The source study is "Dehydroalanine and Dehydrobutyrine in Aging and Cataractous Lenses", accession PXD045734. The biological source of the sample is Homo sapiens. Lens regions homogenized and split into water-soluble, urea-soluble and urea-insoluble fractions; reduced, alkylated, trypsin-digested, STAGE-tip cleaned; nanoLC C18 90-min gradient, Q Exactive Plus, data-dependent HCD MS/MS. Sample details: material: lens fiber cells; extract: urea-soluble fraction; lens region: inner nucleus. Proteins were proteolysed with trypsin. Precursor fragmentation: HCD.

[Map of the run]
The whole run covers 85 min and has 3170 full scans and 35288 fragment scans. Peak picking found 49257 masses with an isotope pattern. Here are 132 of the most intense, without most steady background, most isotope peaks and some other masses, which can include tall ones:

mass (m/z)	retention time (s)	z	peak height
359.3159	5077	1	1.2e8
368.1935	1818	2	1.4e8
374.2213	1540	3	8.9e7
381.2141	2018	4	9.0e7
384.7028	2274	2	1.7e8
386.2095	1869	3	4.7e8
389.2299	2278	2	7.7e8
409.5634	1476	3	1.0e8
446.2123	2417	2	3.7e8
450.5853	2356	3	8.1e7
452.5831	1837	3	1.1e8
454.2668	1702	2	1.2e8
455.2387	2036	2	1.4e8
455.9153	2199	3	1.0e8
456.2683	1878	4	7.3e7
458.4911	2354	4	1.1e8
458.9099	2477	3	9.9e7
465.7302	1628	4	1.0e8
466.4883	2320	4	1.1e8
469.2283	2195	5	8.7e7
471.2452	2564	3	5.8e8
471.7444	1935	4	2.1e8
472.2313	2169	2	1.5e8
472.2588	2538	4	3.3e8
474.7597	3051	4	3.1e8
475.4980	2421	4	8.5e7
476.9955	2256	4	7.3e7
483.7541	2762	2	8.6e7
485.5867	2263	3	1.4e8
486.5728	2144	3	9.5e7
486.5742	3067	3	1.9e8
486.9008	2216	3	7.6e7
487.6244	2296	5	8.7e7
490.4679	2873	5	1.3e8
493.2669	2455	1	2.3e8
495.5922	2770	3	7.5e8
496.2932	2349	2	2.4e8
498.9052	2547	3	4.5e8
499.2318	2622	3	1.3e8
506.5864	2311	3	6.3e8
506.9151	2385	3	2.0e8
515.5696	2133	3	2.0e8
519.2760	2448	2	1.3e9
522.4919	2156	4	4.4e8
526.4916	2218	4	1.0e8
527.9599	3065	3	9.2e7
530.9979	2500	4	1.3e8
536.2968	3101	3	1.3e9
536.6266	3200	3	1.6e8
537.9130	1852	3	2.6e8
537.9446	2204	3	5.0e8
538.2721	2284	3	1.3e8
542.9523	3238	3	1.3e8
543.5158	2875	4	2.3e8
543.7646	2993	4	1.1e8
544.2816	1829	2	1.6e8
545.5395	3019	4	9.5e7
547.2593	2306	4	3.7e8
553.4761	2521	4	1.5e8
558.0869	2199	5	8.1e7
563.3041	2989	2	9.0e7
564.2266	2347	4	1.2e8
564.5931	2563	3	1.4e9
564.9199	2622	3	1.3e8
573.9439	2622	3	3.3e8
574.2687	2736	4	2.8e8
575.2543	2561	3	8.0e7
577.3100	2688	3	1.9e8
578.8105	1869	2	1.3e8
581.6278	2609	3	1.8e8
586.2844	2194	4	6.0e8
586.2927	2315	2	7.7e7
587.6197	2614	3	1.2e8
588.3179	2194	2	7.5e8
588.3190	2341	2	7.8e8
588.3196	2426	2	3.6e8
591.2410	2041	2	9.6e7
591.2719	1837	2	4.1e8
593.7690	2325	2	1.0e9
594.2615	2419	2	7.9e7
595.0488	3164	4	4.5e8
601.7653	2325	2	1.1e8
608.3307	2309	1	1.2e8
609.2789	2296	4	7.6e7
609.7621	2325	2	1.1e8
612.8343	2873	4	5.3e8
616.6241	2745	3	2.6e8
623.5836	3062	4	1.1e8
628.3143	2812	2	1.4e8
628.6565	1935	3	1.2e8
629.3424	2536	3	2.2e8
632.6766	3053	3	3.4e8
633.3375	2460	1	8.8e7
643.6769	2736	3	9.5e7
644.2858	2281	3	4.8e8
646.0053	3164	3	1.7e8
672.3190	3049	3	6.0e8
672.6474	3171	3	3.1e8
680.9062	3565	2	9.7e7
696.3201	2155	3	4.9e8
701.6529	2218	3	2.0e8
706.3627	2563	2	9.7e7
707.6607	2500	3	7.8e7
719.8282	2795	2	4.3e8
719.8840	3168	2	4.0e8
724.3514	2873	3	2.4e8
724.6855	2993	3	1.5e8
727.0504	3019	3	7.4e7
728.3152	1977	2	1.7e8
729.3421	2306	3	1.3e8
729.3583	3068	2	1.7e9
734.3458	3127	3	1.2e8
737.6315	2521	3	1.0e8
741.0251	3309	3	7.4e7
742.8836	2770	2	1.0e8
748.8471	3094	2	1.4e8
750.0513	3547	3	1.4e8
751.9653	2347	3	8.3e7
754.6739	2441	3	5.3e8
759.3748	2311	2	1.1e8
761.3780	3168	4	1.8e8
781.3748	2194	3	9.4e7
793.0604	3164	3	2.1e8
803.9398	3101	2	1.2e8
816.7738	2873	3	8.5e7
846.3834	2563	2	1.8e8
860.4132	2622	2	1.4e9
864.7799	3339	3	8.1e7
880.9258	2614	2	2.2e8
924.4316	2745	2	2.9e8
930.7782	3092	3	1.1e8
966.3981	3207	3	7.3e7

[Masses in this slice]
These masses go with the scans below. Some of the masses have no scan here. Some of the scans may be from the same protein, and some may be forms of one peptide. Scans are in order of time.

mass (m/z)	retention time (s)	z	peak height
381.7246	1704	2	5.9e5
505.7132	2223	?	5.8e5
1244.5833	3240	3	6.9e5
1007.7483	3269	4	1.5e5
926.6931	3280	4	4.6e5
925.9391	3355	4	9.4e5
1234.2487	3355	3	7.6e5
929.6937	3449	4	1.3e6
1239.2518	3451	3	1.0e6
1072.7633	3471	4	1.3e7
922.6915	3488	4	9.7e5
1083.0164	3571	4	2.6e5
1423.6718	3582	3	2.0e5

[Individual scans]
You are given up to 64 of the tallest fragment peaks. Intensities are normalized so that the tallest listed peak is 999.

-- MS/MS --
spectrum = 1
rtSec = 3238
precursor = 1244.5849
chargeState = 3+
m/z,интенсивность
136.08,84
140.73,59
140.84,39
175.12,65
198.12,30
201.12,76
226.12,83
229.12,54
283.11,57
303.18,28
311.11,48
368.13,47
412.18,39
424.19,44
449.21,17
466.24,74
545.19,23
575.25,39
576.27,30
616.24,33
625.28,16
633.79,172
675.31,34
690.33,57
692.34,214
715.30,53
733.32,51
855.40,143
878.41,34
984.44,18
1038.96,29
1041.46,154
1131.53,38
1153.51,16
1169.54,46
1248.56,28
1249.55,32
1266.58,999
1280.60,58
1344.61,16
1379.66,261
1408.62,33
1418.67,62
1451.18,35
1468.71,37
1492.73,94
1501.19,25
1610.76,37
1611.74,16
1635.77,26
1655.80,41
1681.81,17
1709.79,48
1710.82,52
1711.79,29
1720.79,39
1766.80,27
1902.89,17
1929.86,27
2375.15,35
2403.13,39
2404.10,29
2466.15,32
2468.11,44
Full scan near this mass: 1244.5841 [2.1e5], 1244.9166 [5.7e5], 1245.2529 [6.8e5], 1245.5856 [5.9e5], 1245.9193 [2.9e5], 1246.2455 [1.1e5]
Marked peaks:
y_10	1266.58
y_11	1379.66
y_5	692.34
y_10++	633.79
y_8	1041.46
y_6	855.40
y_12	1492.73
Imm-Y	136.08
int(PQ)	226.12
a_2	201.12
y_3	466.24
y_1	175.12
b_11	1280.60
y_11++	690.33
int(YM[Oxidation]-CO)	283.11
b_2	229.12
b_7-H2O	715.30
b_7	733.32
b_15	1709.79
int(YM[Oxidation])	311.11
int(GYM[Oxidation])	368.13
int(M[Oxidation]YI)	424.19
y_13	1655.80
int(PQGE)	412.18
int(PQGEY)	575.25
y_5-NH3	675.31
y_10-NH3	1249.55
b_21	2466.15
int(PQ-CO)	198.12
b_18++	1038.96
y_2	303.18
y_10-H2O	1248.56
b_17	1929.86
b_16	1766.80
y_26-H2O++	1635.77
y_7	984.44
y_3-NH3	449.21
y_10-NH3++	625.28
Proposed sequence: VEGGTW[Dioxidation]AVYERPNFAGYM[Oxidation]YILPQGEYPEYQR [0.80]
From: Gamma-crystallin S (CRYGS, P22914), if the peptide is right

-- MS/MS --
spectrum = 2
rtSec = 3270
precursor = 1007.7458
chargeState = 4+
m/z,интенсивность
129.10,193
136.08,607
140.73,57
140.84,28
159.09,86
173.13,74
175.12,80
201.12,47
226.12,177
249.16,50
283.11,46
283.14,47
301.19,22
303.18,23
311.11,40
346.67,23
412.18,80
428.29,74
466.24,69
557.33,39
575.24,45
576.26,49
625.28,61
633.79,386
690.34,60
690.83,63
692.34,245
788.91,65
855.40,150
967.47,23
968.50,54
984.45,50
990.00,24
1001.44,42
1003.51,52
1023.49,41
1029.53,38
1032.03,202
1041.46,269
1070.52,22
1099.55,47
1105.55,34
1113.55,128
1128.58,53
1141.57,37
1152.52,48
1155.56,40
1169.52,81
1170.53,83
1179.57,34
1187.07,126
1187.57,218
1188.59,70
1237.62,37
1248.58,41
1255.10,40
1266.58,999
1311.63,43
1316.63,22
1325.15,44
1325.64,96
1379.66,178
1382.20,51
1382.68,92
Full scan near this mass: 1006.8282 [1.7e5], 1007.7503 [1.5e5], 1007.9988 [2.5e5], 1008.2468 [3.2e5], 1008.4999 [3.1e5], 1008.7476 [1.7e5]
Marked peaks:
y_10	1266.58
Imm-Y	136.08
y_10++	633.79
y_8	1041.46
y_5	692.34
b_21++ M+1	1187.57
b_19++	1032.03
y_11	1379.66
int(PQ)	226.12
y_6	855.40
b_20++	1113.55
b_21++	1187.07
b_23++ M+1	1325.64
Imm-W	159.09
y_9	1169.52
y_1	175.12
int(PQGE)	412.18
b_4	428.29
a_2	173.13
y_3	466.24
b_14++	788.91
y_11++ M+1	690.83
y_10-NH3++	625.28
y_11++	690.34
b_18++	1003.51
y_7	984.45
y_9-H2O++	576.26
y_9-NH3	1152.52
b_2	201.12
int(PQG)	283.14
int(YM[Oxidation]-CO)	283.11
int(PQGEY)	575.24
b_23++	1325.15
y_10-H2O	1248.58
int(YM[Oxidation])	311.11
b_5	557.33
b_10	1029.53
y_5++	346.67
y_23+++	967.47
y_2	303.18
b_23-NH3++	1316.63
Proposed sequence: SIKVEGGTWAVYERPNFAGYM[Oxidation]YILPQGEYPEYQR [0.99]
From: Gamma-crystallin S (CRYGS, P22914)

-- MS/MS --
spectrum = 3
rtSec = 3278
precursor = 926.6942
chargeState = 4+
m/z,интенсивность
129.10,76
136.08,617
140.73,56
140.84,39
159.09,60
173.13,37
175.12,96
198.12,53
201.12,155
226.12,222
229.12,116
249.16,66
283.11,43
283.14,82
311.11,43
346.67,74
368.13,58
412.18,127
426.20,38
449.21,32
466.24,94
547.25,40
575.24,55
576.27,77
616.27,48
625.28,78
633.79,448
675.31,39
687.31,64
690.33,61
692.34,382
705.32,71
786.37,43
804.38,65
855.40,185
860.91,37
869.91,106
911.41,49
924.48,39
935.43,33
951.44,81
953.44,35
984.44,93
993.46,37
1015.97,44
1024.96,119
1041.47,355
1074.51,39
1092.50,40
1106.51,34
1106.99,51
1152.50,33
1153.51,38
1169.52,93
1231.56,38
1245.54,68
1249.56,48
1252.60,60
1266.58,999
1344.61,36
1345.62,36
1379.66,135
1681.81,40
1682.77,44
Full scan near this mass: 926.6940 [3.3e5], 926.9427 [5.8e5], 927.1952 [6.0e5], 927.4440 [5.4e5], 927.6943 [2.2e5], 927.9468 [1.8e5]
Relative to scan 2, this peptide measures about 324.21 Da lighter. The peaks in common include that scan's y_6, y_7, y_8, y_9, y_10, y_10++, y_11 and y_11++. Moved by the same mass, divided by the ion's charge: scan 2's b_10 to 705.32 (b_7 here), b_19++ to 869.91 (b_16++ here), b_20++ to 951.44 (b_17++ here), b_21++ to 1024.96 (b_18++ here).
Marked peaks:
y_10	1266.58
Imm-Y	136.08
y_10++	633.79
y_5	692.34
y_8	1041.47
int(PQ)	226.12
y_6	855.40
a_2	201.12
y_11	1379.66
int(PQGE)	412.18
b_18++	1024.96
b_2	229.12
b_16++	869.91
y_1	175.12
y_3	466.24
y_7	984.44
y_9	1169.52
int(PQG)	283.14
b_17++	951.44
y_10-NH3++	625.28
y_5++	346.67
b_7	705.32
b_8	804.38
b_7-H2O	687.31
y_11++	690.33
b_11	1252.60
Imm-W	159.09
int(GYM[Oxidation])	368.13
int(PQGEY)	575.24
int(PQ-CO)	198.12
b_6-H2O	616.27
y_10-NH3	1249.56
int(YM[Oxidation])	311.11
b_8-H2O	786.37
int(YM[Oxidation]-CO)	283.11
y_5-NH3	675.31
y_9-NH3 M+1	1153.51
b_5-H2O	426.20
b_16-H2O++	860.91
y_9-NH3	1152.50
y_3-NH3	449.21
Proposed sequence: VEGGTW[Trp->Kynurenin]AVYERPNFAGYM[Oxidation]YILPQGEYPEYQR [0.90]
From: Gamma-crystallin S (CRYGS, P22914)

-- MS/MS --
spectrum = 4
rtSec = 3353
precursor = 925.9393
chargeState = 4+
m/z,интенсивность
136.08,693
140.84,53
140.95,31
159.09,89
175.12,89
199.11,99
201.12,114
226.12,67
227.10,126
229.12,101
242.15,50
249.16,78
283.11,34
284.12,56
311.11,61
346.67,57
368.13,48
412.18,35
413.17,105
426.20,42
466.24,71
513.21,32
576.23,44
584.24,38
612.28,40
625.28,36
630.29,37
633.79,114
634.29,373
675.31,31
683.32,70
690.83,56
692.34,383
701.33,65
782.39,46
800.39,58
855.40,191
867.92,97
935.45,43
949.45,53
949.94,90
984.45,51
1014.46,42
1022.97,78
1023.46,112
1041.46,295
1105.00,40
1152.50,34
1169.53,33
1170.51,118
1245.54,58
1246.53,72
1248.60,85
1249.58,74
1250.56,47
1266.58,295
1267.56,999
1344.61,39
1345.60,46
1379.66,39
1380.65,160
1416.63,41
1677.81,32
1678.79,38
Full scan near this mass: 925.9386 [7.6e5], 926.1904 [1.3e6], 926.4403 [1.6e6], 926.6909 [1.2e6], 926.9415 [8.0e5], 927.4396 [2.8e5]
Relative to scan 3, the neutral mass is about 3.02 Da lighter. Recurring here: scan 3's b_2, y_1, y_3, y_5, y_5++, y_6, y_7 and y_8.
Marked peaks:
y_10	1267.56
Imm-Y	136.08
y_5	692.34
y_10++	634.29
y_8	1041.46
y_6	855.40
y_11	1380.65
int(PQ[Deamidated])	227.10
y_9	1170.51
a_2	201.12
y_8-H2O	1023.46
int(PQ[Deamidated]GE)	413.17
b_2	229.12
int(PQ[Deamidated]-CO)	199.11
b_16++	867.92
b_17++ M+1	949.94
Imm-W	159.09
y_1	175.12
b_11	1248.60
b_18++	1022.97
y_3	466.24
b_7-H2O	683.32
b_7	701.33
int(YM[Oxidation])	311.11
b_8	800.39
y_5++	346.67
y_11++	690.83
int(PQ[Deamidated]G)	284.12
b_17++	949.45
y_7	984.45
int(GYM[Oxidation])	368.13
b_8-H2O	782.39
int(PQ[Deamidated]GEY)	576.23
b_18-NH3++	1014.46
b_5-H2O	426.20
b_6-H2O	612.28
b_6	630.29
y_10-H2O++	625.28
y_9-H2O	1152.50
int(YM[Oxidation]-CO)	283.11
y_19-H2O++	1169.53
b_15	1677.81
y_5-NH3	675.31
Proposed sequence: VEGGTWAVYERPNFAGYM[Oxidation]YILPQ[Deamidated]GEYPEYQR [0.85]; else VEGGTWAVYERPNFAGYM[Oxidation]YILPQGEYPEYQR isolated at M+1 [0.10]
The extra dalton could be deamidation or an isotope peak.
From: Gamma-crystallin S (CRYGS, P22914)

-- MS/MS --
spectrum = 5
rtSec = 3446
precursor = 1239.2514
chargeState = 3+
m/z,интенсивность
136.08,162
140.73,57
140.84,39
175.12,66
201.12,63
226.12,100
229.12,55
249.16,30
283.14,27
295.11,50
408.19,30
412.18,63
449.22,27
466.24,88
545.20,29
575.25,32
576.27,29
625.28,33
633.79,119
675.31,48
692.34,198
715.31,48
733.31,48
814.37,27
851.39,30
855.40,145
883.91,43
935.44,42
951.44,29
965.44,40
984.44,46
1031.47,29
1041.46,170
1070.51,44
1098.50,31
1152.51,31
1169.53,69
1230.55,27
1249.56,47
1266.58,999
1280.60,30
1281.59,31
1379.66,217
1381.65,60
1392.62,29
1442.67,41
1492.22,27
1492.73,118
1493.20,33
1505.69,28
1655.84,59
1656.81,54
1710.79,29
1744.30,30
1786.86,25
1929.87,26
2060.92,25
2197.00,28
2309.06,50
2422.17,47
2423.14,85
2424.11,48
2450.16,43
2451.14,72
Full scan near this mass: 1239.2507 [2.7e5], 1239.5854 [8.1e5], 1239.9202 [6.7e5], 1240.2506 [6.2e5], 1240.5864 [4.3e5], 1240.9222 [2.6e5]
Against scan 3, the neutral mass is about 11.98 Da heavier. The peaks in common include scan 3's y_5, y_6, y_7, y_8, y_9, y_10, y_10++ and y_11.
Marked peaks:
y_10	1266.58
y_11	1379.66
y_5	692.34
y_8	1041.46
Imm-Y	136.08
y_6	855.40
y_10++	633.79
y_12	1492.73
int(PQ)	226.12
y_3	466.24
y_9	1169.53
y_1	175.12
int(PQGE)	412.18
a_2	201.12
b_2	229.12
int(YM)	295.11
y_5-NH3	675.31
b_7	733.31
b_7-H2O	715.31
y_10-NH3	1249.56
y_7	984.44
b_21	2450.16
b_16++	883.91
y_23++	1442.67
b_17++	965.44
y_10-NH3++	625.28
int(PQGEY)	575.25
y_9-NH3	1152.51
y_29++	1744.30
b_11	1280.60
y_24++	1492.22
b_8-H2O	814.37
int(PQG)	283.14
y_3-NH3	449.22
b_17	1929.87
y_14	1786.86
b_18	2060.92
Proposed sequence: VEGGTW[Dioxidation]AVYERPNFAGYMYILPQGEYPEYQR [0.80]
From: Gamma-crystallin S (CRYGS, P22914), if the peptide is right

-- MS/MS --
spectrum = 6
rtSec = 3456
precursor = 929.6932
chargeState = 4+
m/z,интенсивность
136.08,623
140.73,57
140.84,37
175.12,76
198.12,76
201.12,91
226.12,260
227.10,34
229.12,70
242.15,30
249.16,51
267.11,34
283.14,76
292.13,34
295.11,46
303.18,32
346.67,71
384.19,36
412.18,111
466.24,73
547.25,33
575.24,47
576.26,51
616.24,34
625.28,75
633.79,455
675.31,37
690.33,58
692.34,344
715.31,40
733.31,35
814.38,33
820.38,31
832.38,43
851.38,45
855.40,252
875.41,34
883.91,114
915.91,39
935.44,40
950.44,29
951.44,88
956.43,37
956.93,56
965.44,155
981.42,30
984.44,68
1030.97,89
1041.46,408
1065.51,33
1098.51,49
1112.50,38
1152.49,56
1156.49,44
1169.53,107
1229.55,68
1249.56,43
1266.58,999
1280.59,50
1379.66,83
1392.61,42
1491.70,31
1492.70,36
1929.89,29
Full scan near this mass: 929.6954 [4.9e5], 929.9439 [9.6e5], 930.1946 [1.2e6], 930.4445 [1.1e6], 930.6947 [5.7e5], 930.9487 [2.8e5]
Against scan 3, the neutral mass is about 12.00 Da heavier. The peaks in common include that scan's y_6, y_7, y_8, y_9, y_10, y_10++, y_11 and y_11++. Moved by the same mass, divided by the ion's charge: scan 3's b_18++ to 1030.97.
Marked peaks:
y_10	1266.58
Imm-Y	136.08
y_10++	633.79
y_8	1041.46
y_5	692.34
int(PQ)	226.12
y_6	855.40
b_17++	965.44
b_16++	883.91
int(PQGE)	412.18
y_9	1169.53
a_2	201.12
b_18++	1030.97
y_11	1379.66
y_1	175.12
int(PQ-CO)	198.12
int(PQG)	283.14
y_10-NH3++	625.28
y_3	466.24
y_5++	346.67
b_2	229.12
y_7	984.44
y_11++	690.33
b_17-NH3++	956.93
y_9-NH3	1152.49
y_9-H2O++	576.26
b_11	1280.59
int(PQGEY)	575.24
int(YM)	295.11
b_8	832.38
y_10-NH3	1249.56
b_7-H2O	715.31
b_19++	1112.50
y_5-NH3	675.31
b_17-H2O++	956.43
b_13 M+1	1492.70
b_7	733.31
b_16-NH3++	875.41
int(PE)	227.10
int(YM-CO)	267.11
int(YQ)	292.13
b_8-H2O	814.38
y_2	303.18
b_13	1491.70
b_17	1929.89
Proposed sequence: VEGGTW[Dioxidation]AVYERPNFAGYMYILPQGEYPEYQR [0.80]
From: Gamma-crystallin S (CRYGS, P22914), if the peptide is right

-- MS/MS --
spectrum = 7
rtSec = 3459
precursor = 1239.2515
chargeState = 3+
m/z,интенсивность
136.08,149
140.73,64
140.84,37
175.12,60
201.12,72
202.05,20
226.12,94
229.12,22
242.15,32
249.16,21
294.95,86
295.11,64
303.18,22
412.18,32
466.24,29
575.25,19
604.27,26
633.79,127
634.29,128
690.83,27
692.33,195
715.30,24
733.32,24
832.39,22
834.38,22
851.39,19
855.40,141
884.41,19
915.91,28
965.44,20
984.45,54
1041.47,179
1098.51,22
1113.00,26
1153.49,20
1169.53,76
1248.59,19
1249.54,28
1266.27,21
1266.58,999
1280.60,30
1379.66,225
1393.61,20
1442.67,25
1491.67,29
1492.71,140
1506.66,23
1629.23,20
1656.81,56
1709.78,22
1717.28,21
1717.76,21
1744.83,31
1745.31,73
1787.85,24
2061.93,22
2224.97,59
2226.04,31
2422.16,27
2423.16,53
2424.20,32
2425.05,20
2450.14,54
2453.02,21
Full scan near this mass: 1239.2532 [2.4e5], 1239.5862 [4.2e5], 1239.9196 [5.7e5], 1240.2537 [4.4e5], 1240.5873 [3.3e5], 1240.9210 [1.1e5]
Against scan 3, the neutral mass is about 11.98 Da heavier. The peaks in common include that scan's y_5, y_6, y_7, y_8, y_9, y_10, y_10++ and y_11.
Marked peaks:
y_10	1266.58
y_11	1379.66
y_5	692.33
y_8	1041.47
Imm-Y	136.08
y_6	855.40
y_10++ M+1	634.29
y_10++	633.79
int(PQ)	226.12
y_9	1169.53
a_2	201.12
int(YM)	295.11
y_1	175.12
b_21	2450.14
y_7	984.45
a_21 M+1	2423.16
int(PQGE)	412.18
b_11	1280.60
y_3	466.24
b_13	1491.67
y_10-NH3	1249.54
a_21	2422.16
y_23++	1442.67
b_7-H2O	715.30
b_7	733.32
b_8	832.39
y_2	303.18
b_15	1709.78
b_2	229.12
b_17++	965.44
int(PQGEY)	575.25
Proposed sequence: VEGGTW[Dioxidation]AVYERPNFAGYMYILPQGEYPEYQR [0.80]
From: Gamma-crystallin S (CRYGS, P22914), if the peptide is right

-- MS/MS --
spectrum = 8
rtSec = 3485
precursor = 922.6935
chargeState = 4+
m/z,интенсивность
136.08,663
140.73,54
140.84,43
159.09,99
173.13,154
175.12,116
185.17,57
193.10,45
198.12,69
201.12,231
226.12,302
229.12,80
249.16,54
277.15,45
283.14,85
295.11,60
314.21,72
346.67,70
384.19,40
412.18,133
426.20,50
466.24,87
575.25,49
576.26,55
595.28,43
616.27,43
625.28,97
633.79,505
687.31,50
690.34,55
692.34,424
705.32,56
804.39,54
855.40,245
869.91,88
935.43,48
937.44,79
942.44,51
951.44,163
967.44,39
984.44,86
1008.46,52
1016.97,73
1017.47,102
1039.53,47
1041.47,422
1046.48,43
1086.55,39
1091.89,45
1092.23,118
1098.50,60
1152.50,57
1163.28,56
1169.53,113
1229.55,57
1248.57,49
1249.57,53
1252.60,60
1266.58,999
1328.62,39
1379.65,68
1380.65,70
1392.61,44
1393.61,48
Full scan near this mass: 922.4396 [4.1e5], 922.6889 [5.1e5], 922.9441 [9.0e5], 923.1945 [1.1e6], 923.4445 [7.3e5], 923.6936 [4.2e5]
Compared with scan 3, the neutral mass is about 16.00 Da lighter. Recurring here: that scan's y_6, y_7, y_8, y_9, y_10, y_10++, y_11 and y_11++. Shifted by that mass, divided by the ion's charge: that scan's b_18++ to 1016.97.
Marked peaks:
y_10	1266.58
Imm-Y	136.08
y_10++	633.79
y_5	692.34
y_8	1041.47
int(PQ)	226.12
y_6	855.40
a_2	201.12
b_17++	951.44
int(PQGE)	412.18
y_1	175.12
y_9	1169.53
b_18++ M+1	1017.47
Imm-W	159.09
y_10-NH3++	625.28
b_16++	869.91
y_3	466.24
y_7	984.44
int(PQG)	283.14
b_2	229.12
b_18++	1016.97
y_5++	346.67
y_11 M+1	1380.65
int(PQ-CO)	198.12
y_11	1379.65
int(YM)	295.11
b_19++	1098.50
b_11	1252.60
y_9-NH3	1152.50
b_7	705.32
y_11++	690.34
y_9-H2O++	576.26
int(YI-CO)	249.16
b_8	804.39
y_10-H2O M+1	1249.57
b_17-H2O++	942.44
b_5-H2O	426.20
b_7-H2O	687.31
int(PQGEY)	575.25
y_10-H2O	1248.57
int(YI)	277.15
b_6-H2O	616.27
y_4	595.28
b_9	967.44
Proposed sequence: VEGGTW[Trp->Kynurenin]AVYERPNFAGYMYILPQGEYPEYQR [0.90]
From: Gamma-crystallin S (CRYGS, P22914)

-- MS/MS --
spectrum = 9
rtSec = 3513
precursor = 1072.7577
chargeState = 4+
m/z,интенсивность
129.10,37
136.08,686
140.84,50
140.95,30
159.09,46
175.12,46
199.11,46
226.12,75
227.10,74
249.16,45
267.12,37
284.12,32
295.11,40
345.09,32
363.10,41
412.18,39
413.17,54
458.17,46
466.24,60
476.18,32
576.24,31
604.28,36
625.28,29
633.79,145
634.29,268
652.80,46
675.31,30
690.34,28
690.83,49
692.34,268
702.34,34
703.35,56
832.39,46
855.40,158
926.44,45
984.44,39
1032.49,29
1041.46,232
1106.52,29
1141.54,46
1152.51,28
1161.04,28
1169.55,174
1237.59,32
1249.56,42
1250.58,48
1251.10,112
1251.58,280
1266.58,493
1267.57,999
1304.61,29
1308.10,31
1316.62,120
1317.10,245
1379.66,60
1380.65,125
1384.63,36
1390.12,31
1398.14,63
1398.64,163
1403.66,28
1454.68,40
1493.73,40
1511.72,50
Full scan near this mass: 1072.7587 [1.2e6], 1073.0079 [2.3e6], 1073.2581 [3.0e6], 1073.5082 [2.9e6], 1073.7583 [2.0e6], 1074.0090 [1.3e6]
Marked peaks:
Imm-Y	136.08
y_10	1266.58
y_5	692.34
y_8	1041.46
b_21++	1169.55
b_24++ M+1	1398.64
y_6	855.40
y_10++	633.79
y_11 M+1	1380.65
int(PQ)	226.12
int(PE)	227.10
b_24++	1398.14
y_11	1379.66
y_3	466.24
b_6	703.35
b_7	832.39
y_1	175.12
int(PE-CO)	199.11
Imm-W	159.09
b_12++	652.80
b_4-H2O	458.17
b_16++	926.44
y_10-NH3	1249.56
b_3	363.10
b_25++	1454.68
int(YM)	295.11
y_7	984.44
int(PQGE)	412.18
int(YM-CO)	267.12
b_5	604.28
b_13++	702.34
b_4	476.18
b_3-H2O	345.09
b_23-NH3++	1308.10
y_5-NH3	675.31
y_10-NH3++	625.28
y_35++++	1032.49
b_21-NH3++	1161.04
y_11++	690.34
b_13	1403.66
Proposed sequence: C[Carbamidomethyl]N[Deamidated]SIKVEGGTWAVYERPNFAGYMYILPQGEYPEYQR isolated at M+1 [0.45]; else C[Carbamidomethyl]N[Deamidated]SIKVEGGTWAVYERPN[Deamidated]FAGYMYILPQGEYPEYQR [0.30]; else C[Carbamidomethyl]N[Deamidated]SIKVEGGTWAVYERPNFAGYMYILPQ[Deamidated]GEYPEYQR [0.10]
From: Gamma-crystallin S (CRYGS, P22914)

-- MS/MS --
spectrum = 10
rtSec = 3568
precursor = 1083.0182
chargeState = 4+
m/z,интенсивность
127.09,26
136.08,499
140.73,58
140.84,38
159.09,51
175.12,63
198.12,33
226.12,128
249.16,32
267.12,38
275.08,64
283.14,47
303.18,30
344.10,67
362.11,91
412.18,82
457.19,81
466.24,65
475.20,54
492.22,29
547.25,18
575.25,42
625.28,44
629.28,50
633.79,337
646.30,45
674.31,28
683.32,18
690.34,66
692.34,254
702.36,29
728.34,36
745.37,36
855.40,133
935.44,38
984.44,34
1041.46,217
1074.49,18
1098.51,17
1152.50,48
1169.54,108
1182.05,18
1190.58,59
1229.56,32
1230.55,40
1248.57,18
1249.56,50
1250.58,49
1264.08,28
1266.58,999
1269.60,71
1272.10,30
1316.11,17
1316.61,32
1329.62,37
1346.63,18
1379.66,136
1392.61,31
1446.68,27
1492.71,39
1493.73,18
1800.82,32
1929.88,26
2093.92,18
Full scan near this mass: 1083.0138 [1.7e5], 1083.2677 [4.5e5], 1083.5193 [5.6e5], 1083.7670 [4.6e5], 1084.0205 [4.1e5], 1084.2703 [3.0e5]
Compared with scan 2, this peptide measures about 301.09 Da heavier. Shared peaks include scan 2's y_5, y_6, y_7, y_8, y_10, y_10++, y_11 and y_11++.
Marked peaks:
y_10	1266.58
Imm-Y	136.08
y_10++	633.79
y_5	692.34
y_8	1041.46
y_11	1379.66
y_6	855.40
int(PQ)	226.12
b_3	362.11
int(PQGE)	412.18
b_4-H2O	457.19
b_3-H2O	344.10
y_11++	690.34
y_3	466.24
b_2	275.08
y_1	175.12
b_4	475.20
Imm-W	159.09
y_10-NH3	1249.56
y_9-NH3	1152.50
int(PQG)	283.14
b_5	646.30
y_10-NH3++	625.28
int(PQGEY)	575.25
b_6	745.37
b_6-NH3	728.34
y_7	984.44
int(PQ-CO)	198.12
b_22++	1272.10
y_2	303.18
b_12	1346.63
b_21-NH3++	1182.05
y_10-H2O	1248.57
Proposed sequence: C[Carbamidomethyl]NSIK[Carbamyl]VEGGTWAVYERPNFAGYMYILPQGEYPEYQR [0.90]
From: Gamma-crystallin S (CRYGS, P22914)

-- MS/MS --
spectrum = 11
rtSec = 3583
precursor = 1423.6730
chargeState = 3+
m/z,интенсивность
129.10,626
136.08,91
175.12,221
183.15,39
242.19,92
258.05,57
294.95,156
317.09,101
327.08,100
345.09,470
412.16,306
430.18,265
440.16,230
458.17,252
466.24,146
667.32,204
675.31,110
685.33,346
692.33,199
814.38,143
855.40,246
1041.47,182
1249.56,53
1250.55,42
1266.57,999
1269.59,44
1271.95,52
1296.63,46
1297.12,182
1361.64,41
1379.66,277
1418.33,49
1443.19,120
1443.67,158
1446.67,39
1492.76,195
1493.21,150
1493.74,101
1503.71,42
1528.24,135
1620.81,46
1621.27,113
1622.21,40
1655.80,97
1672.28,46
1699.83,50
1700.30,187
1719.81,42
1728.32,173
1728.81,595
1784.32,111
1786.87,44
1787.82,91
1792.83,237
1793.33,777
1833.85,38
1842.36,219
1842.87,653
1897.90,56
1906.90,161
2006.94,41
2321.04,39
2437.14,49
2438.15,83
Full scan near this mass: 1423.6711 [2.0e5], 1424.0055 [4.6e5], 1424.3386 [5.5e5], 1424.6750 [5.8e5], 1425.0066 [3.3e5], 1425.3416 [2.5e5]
Against scan 10, the neutral mass is about 60.05 Da lighter. The peaks in common include that scan's y_1, y_3, y_5, y_6, y_8, y_10 and y_11. Moved by the same mass: that scan's b_6 to 685.33.
Marked peaks:
y_10	1266.57
y_30++ M+1	1793.33
y_31++ M+1	1842.87
y_29++ M+1	1728.81
b_3	345.09
b_6	685.33
y_11	1379.66
a_4	430.18
b_4	458.17
y_6	855.40
y_30++	1792.83
b_4-H2O	440.16
y_1	175.12
y_31++	1842.36
b_6-H2O	667.32
y_5	692.33
y_12	1492.76
y_8	1041.47
y_29++	1728.32
b_26-H2O++	1493.21
y_3	466.24
b_7	814.38
y_30-NH3++	1784.32
y_5-NH3	675.31
a_3	317.09
b_3-H2O	327.08
y_13	1655.80
int(IK)	242.19
Imm-Y	136.08
b_2	258.05
y_32-NH3++	1897.90
y_10-NH3	1249.56
y_28++	1699.83
y_21++	1296.63
y_14	1786.87
y_29-NH3++	1719.81
y_11-H2O	1361.64
y_16	2006.94
y_19-H2O	2321.04
b_16	1833.85
Proposed sequence: C[Carbamidomethyl]N[Ammonia-loss]SIKVEGGTWAVYERPNFAGYMYILPQGEYPEYQR [0.75]
From: Gamma-crystallin S (CRYGS, P22914), if the peptide is right

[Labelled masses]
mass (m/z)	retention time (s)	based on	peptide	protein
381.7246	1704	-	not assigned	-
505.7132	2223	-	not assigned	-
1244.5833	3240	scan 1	VEGGTW[Dioxidation]AVYERPNFAGYM[Oxidation]YILPQGEYPEYQR (uncertain)	CRYGS, if the peptide is right
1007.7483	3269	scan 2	SIKVEGGTWAVYERPNFAGYM[Oxidation]YILPQGEYPEYQR	CRYGS
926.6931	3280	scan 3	VEGGTW[Trp->Kynurenin]AVYERPNFAGYM[Oxidation]YILPQGEYPEYQR	CRYGS
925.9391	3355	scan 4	VEGGTWAVYERPNFAGYM[Oxidation]YILPQ[Deamidated]GEYPEYQR	CRYGS
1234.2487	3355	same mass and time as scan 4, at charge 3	VEGGTWAVYERPNFAGYM[Oxidation]YILPQ[Deamidated]GEYPEYQR	CRYGS
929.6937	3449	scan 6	VEGGTW[Dioxidation]AVYERPNFAGYMYILPQGEYPEYQR (uncertain)	CRYGS, if the peptide is right
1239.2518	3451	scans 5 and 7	VEGGTW[Dioxidation]AVYERPNFAGYMYILPQGEYPEYQR (uncertain)	CRYGS, if the peptide is right
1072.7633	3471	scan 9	C[Carbamidomethyl]N[Deamidated]SIKVEGGTWAVYERPNFAGYMYILPQGEYPEYQR isolated at M+1 (modification uncertain)	CRYGS
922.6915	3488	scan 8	VEGGTW[Trp->Kynurenin]AVYERPNFAGYMYILPQGEYPEYQR	CRYGS
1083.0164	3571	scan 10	C[Carbamidomethyl]NSIK[Carbamyl]VEGGTWAVYERPNFAGYMYILPQGEYPEYQR	CRYGS
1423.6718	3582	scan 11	C[Carbamidomethyl]N[Ammonia-loss]SIKVEGGTWAVYERPNFAGYMYILPQGEYPEYQR (uncertain)	CRYGS, if the peptide is right

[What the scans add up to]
- Scans 2, 3, 4, 8, 9 and 10: 3 peptides of Gamma-crystallin S (CRYGS, P22914). These scans cover residues 37-72 of its 178 residues. Scans 1, 5, 6, 7 and 11 may belong here too.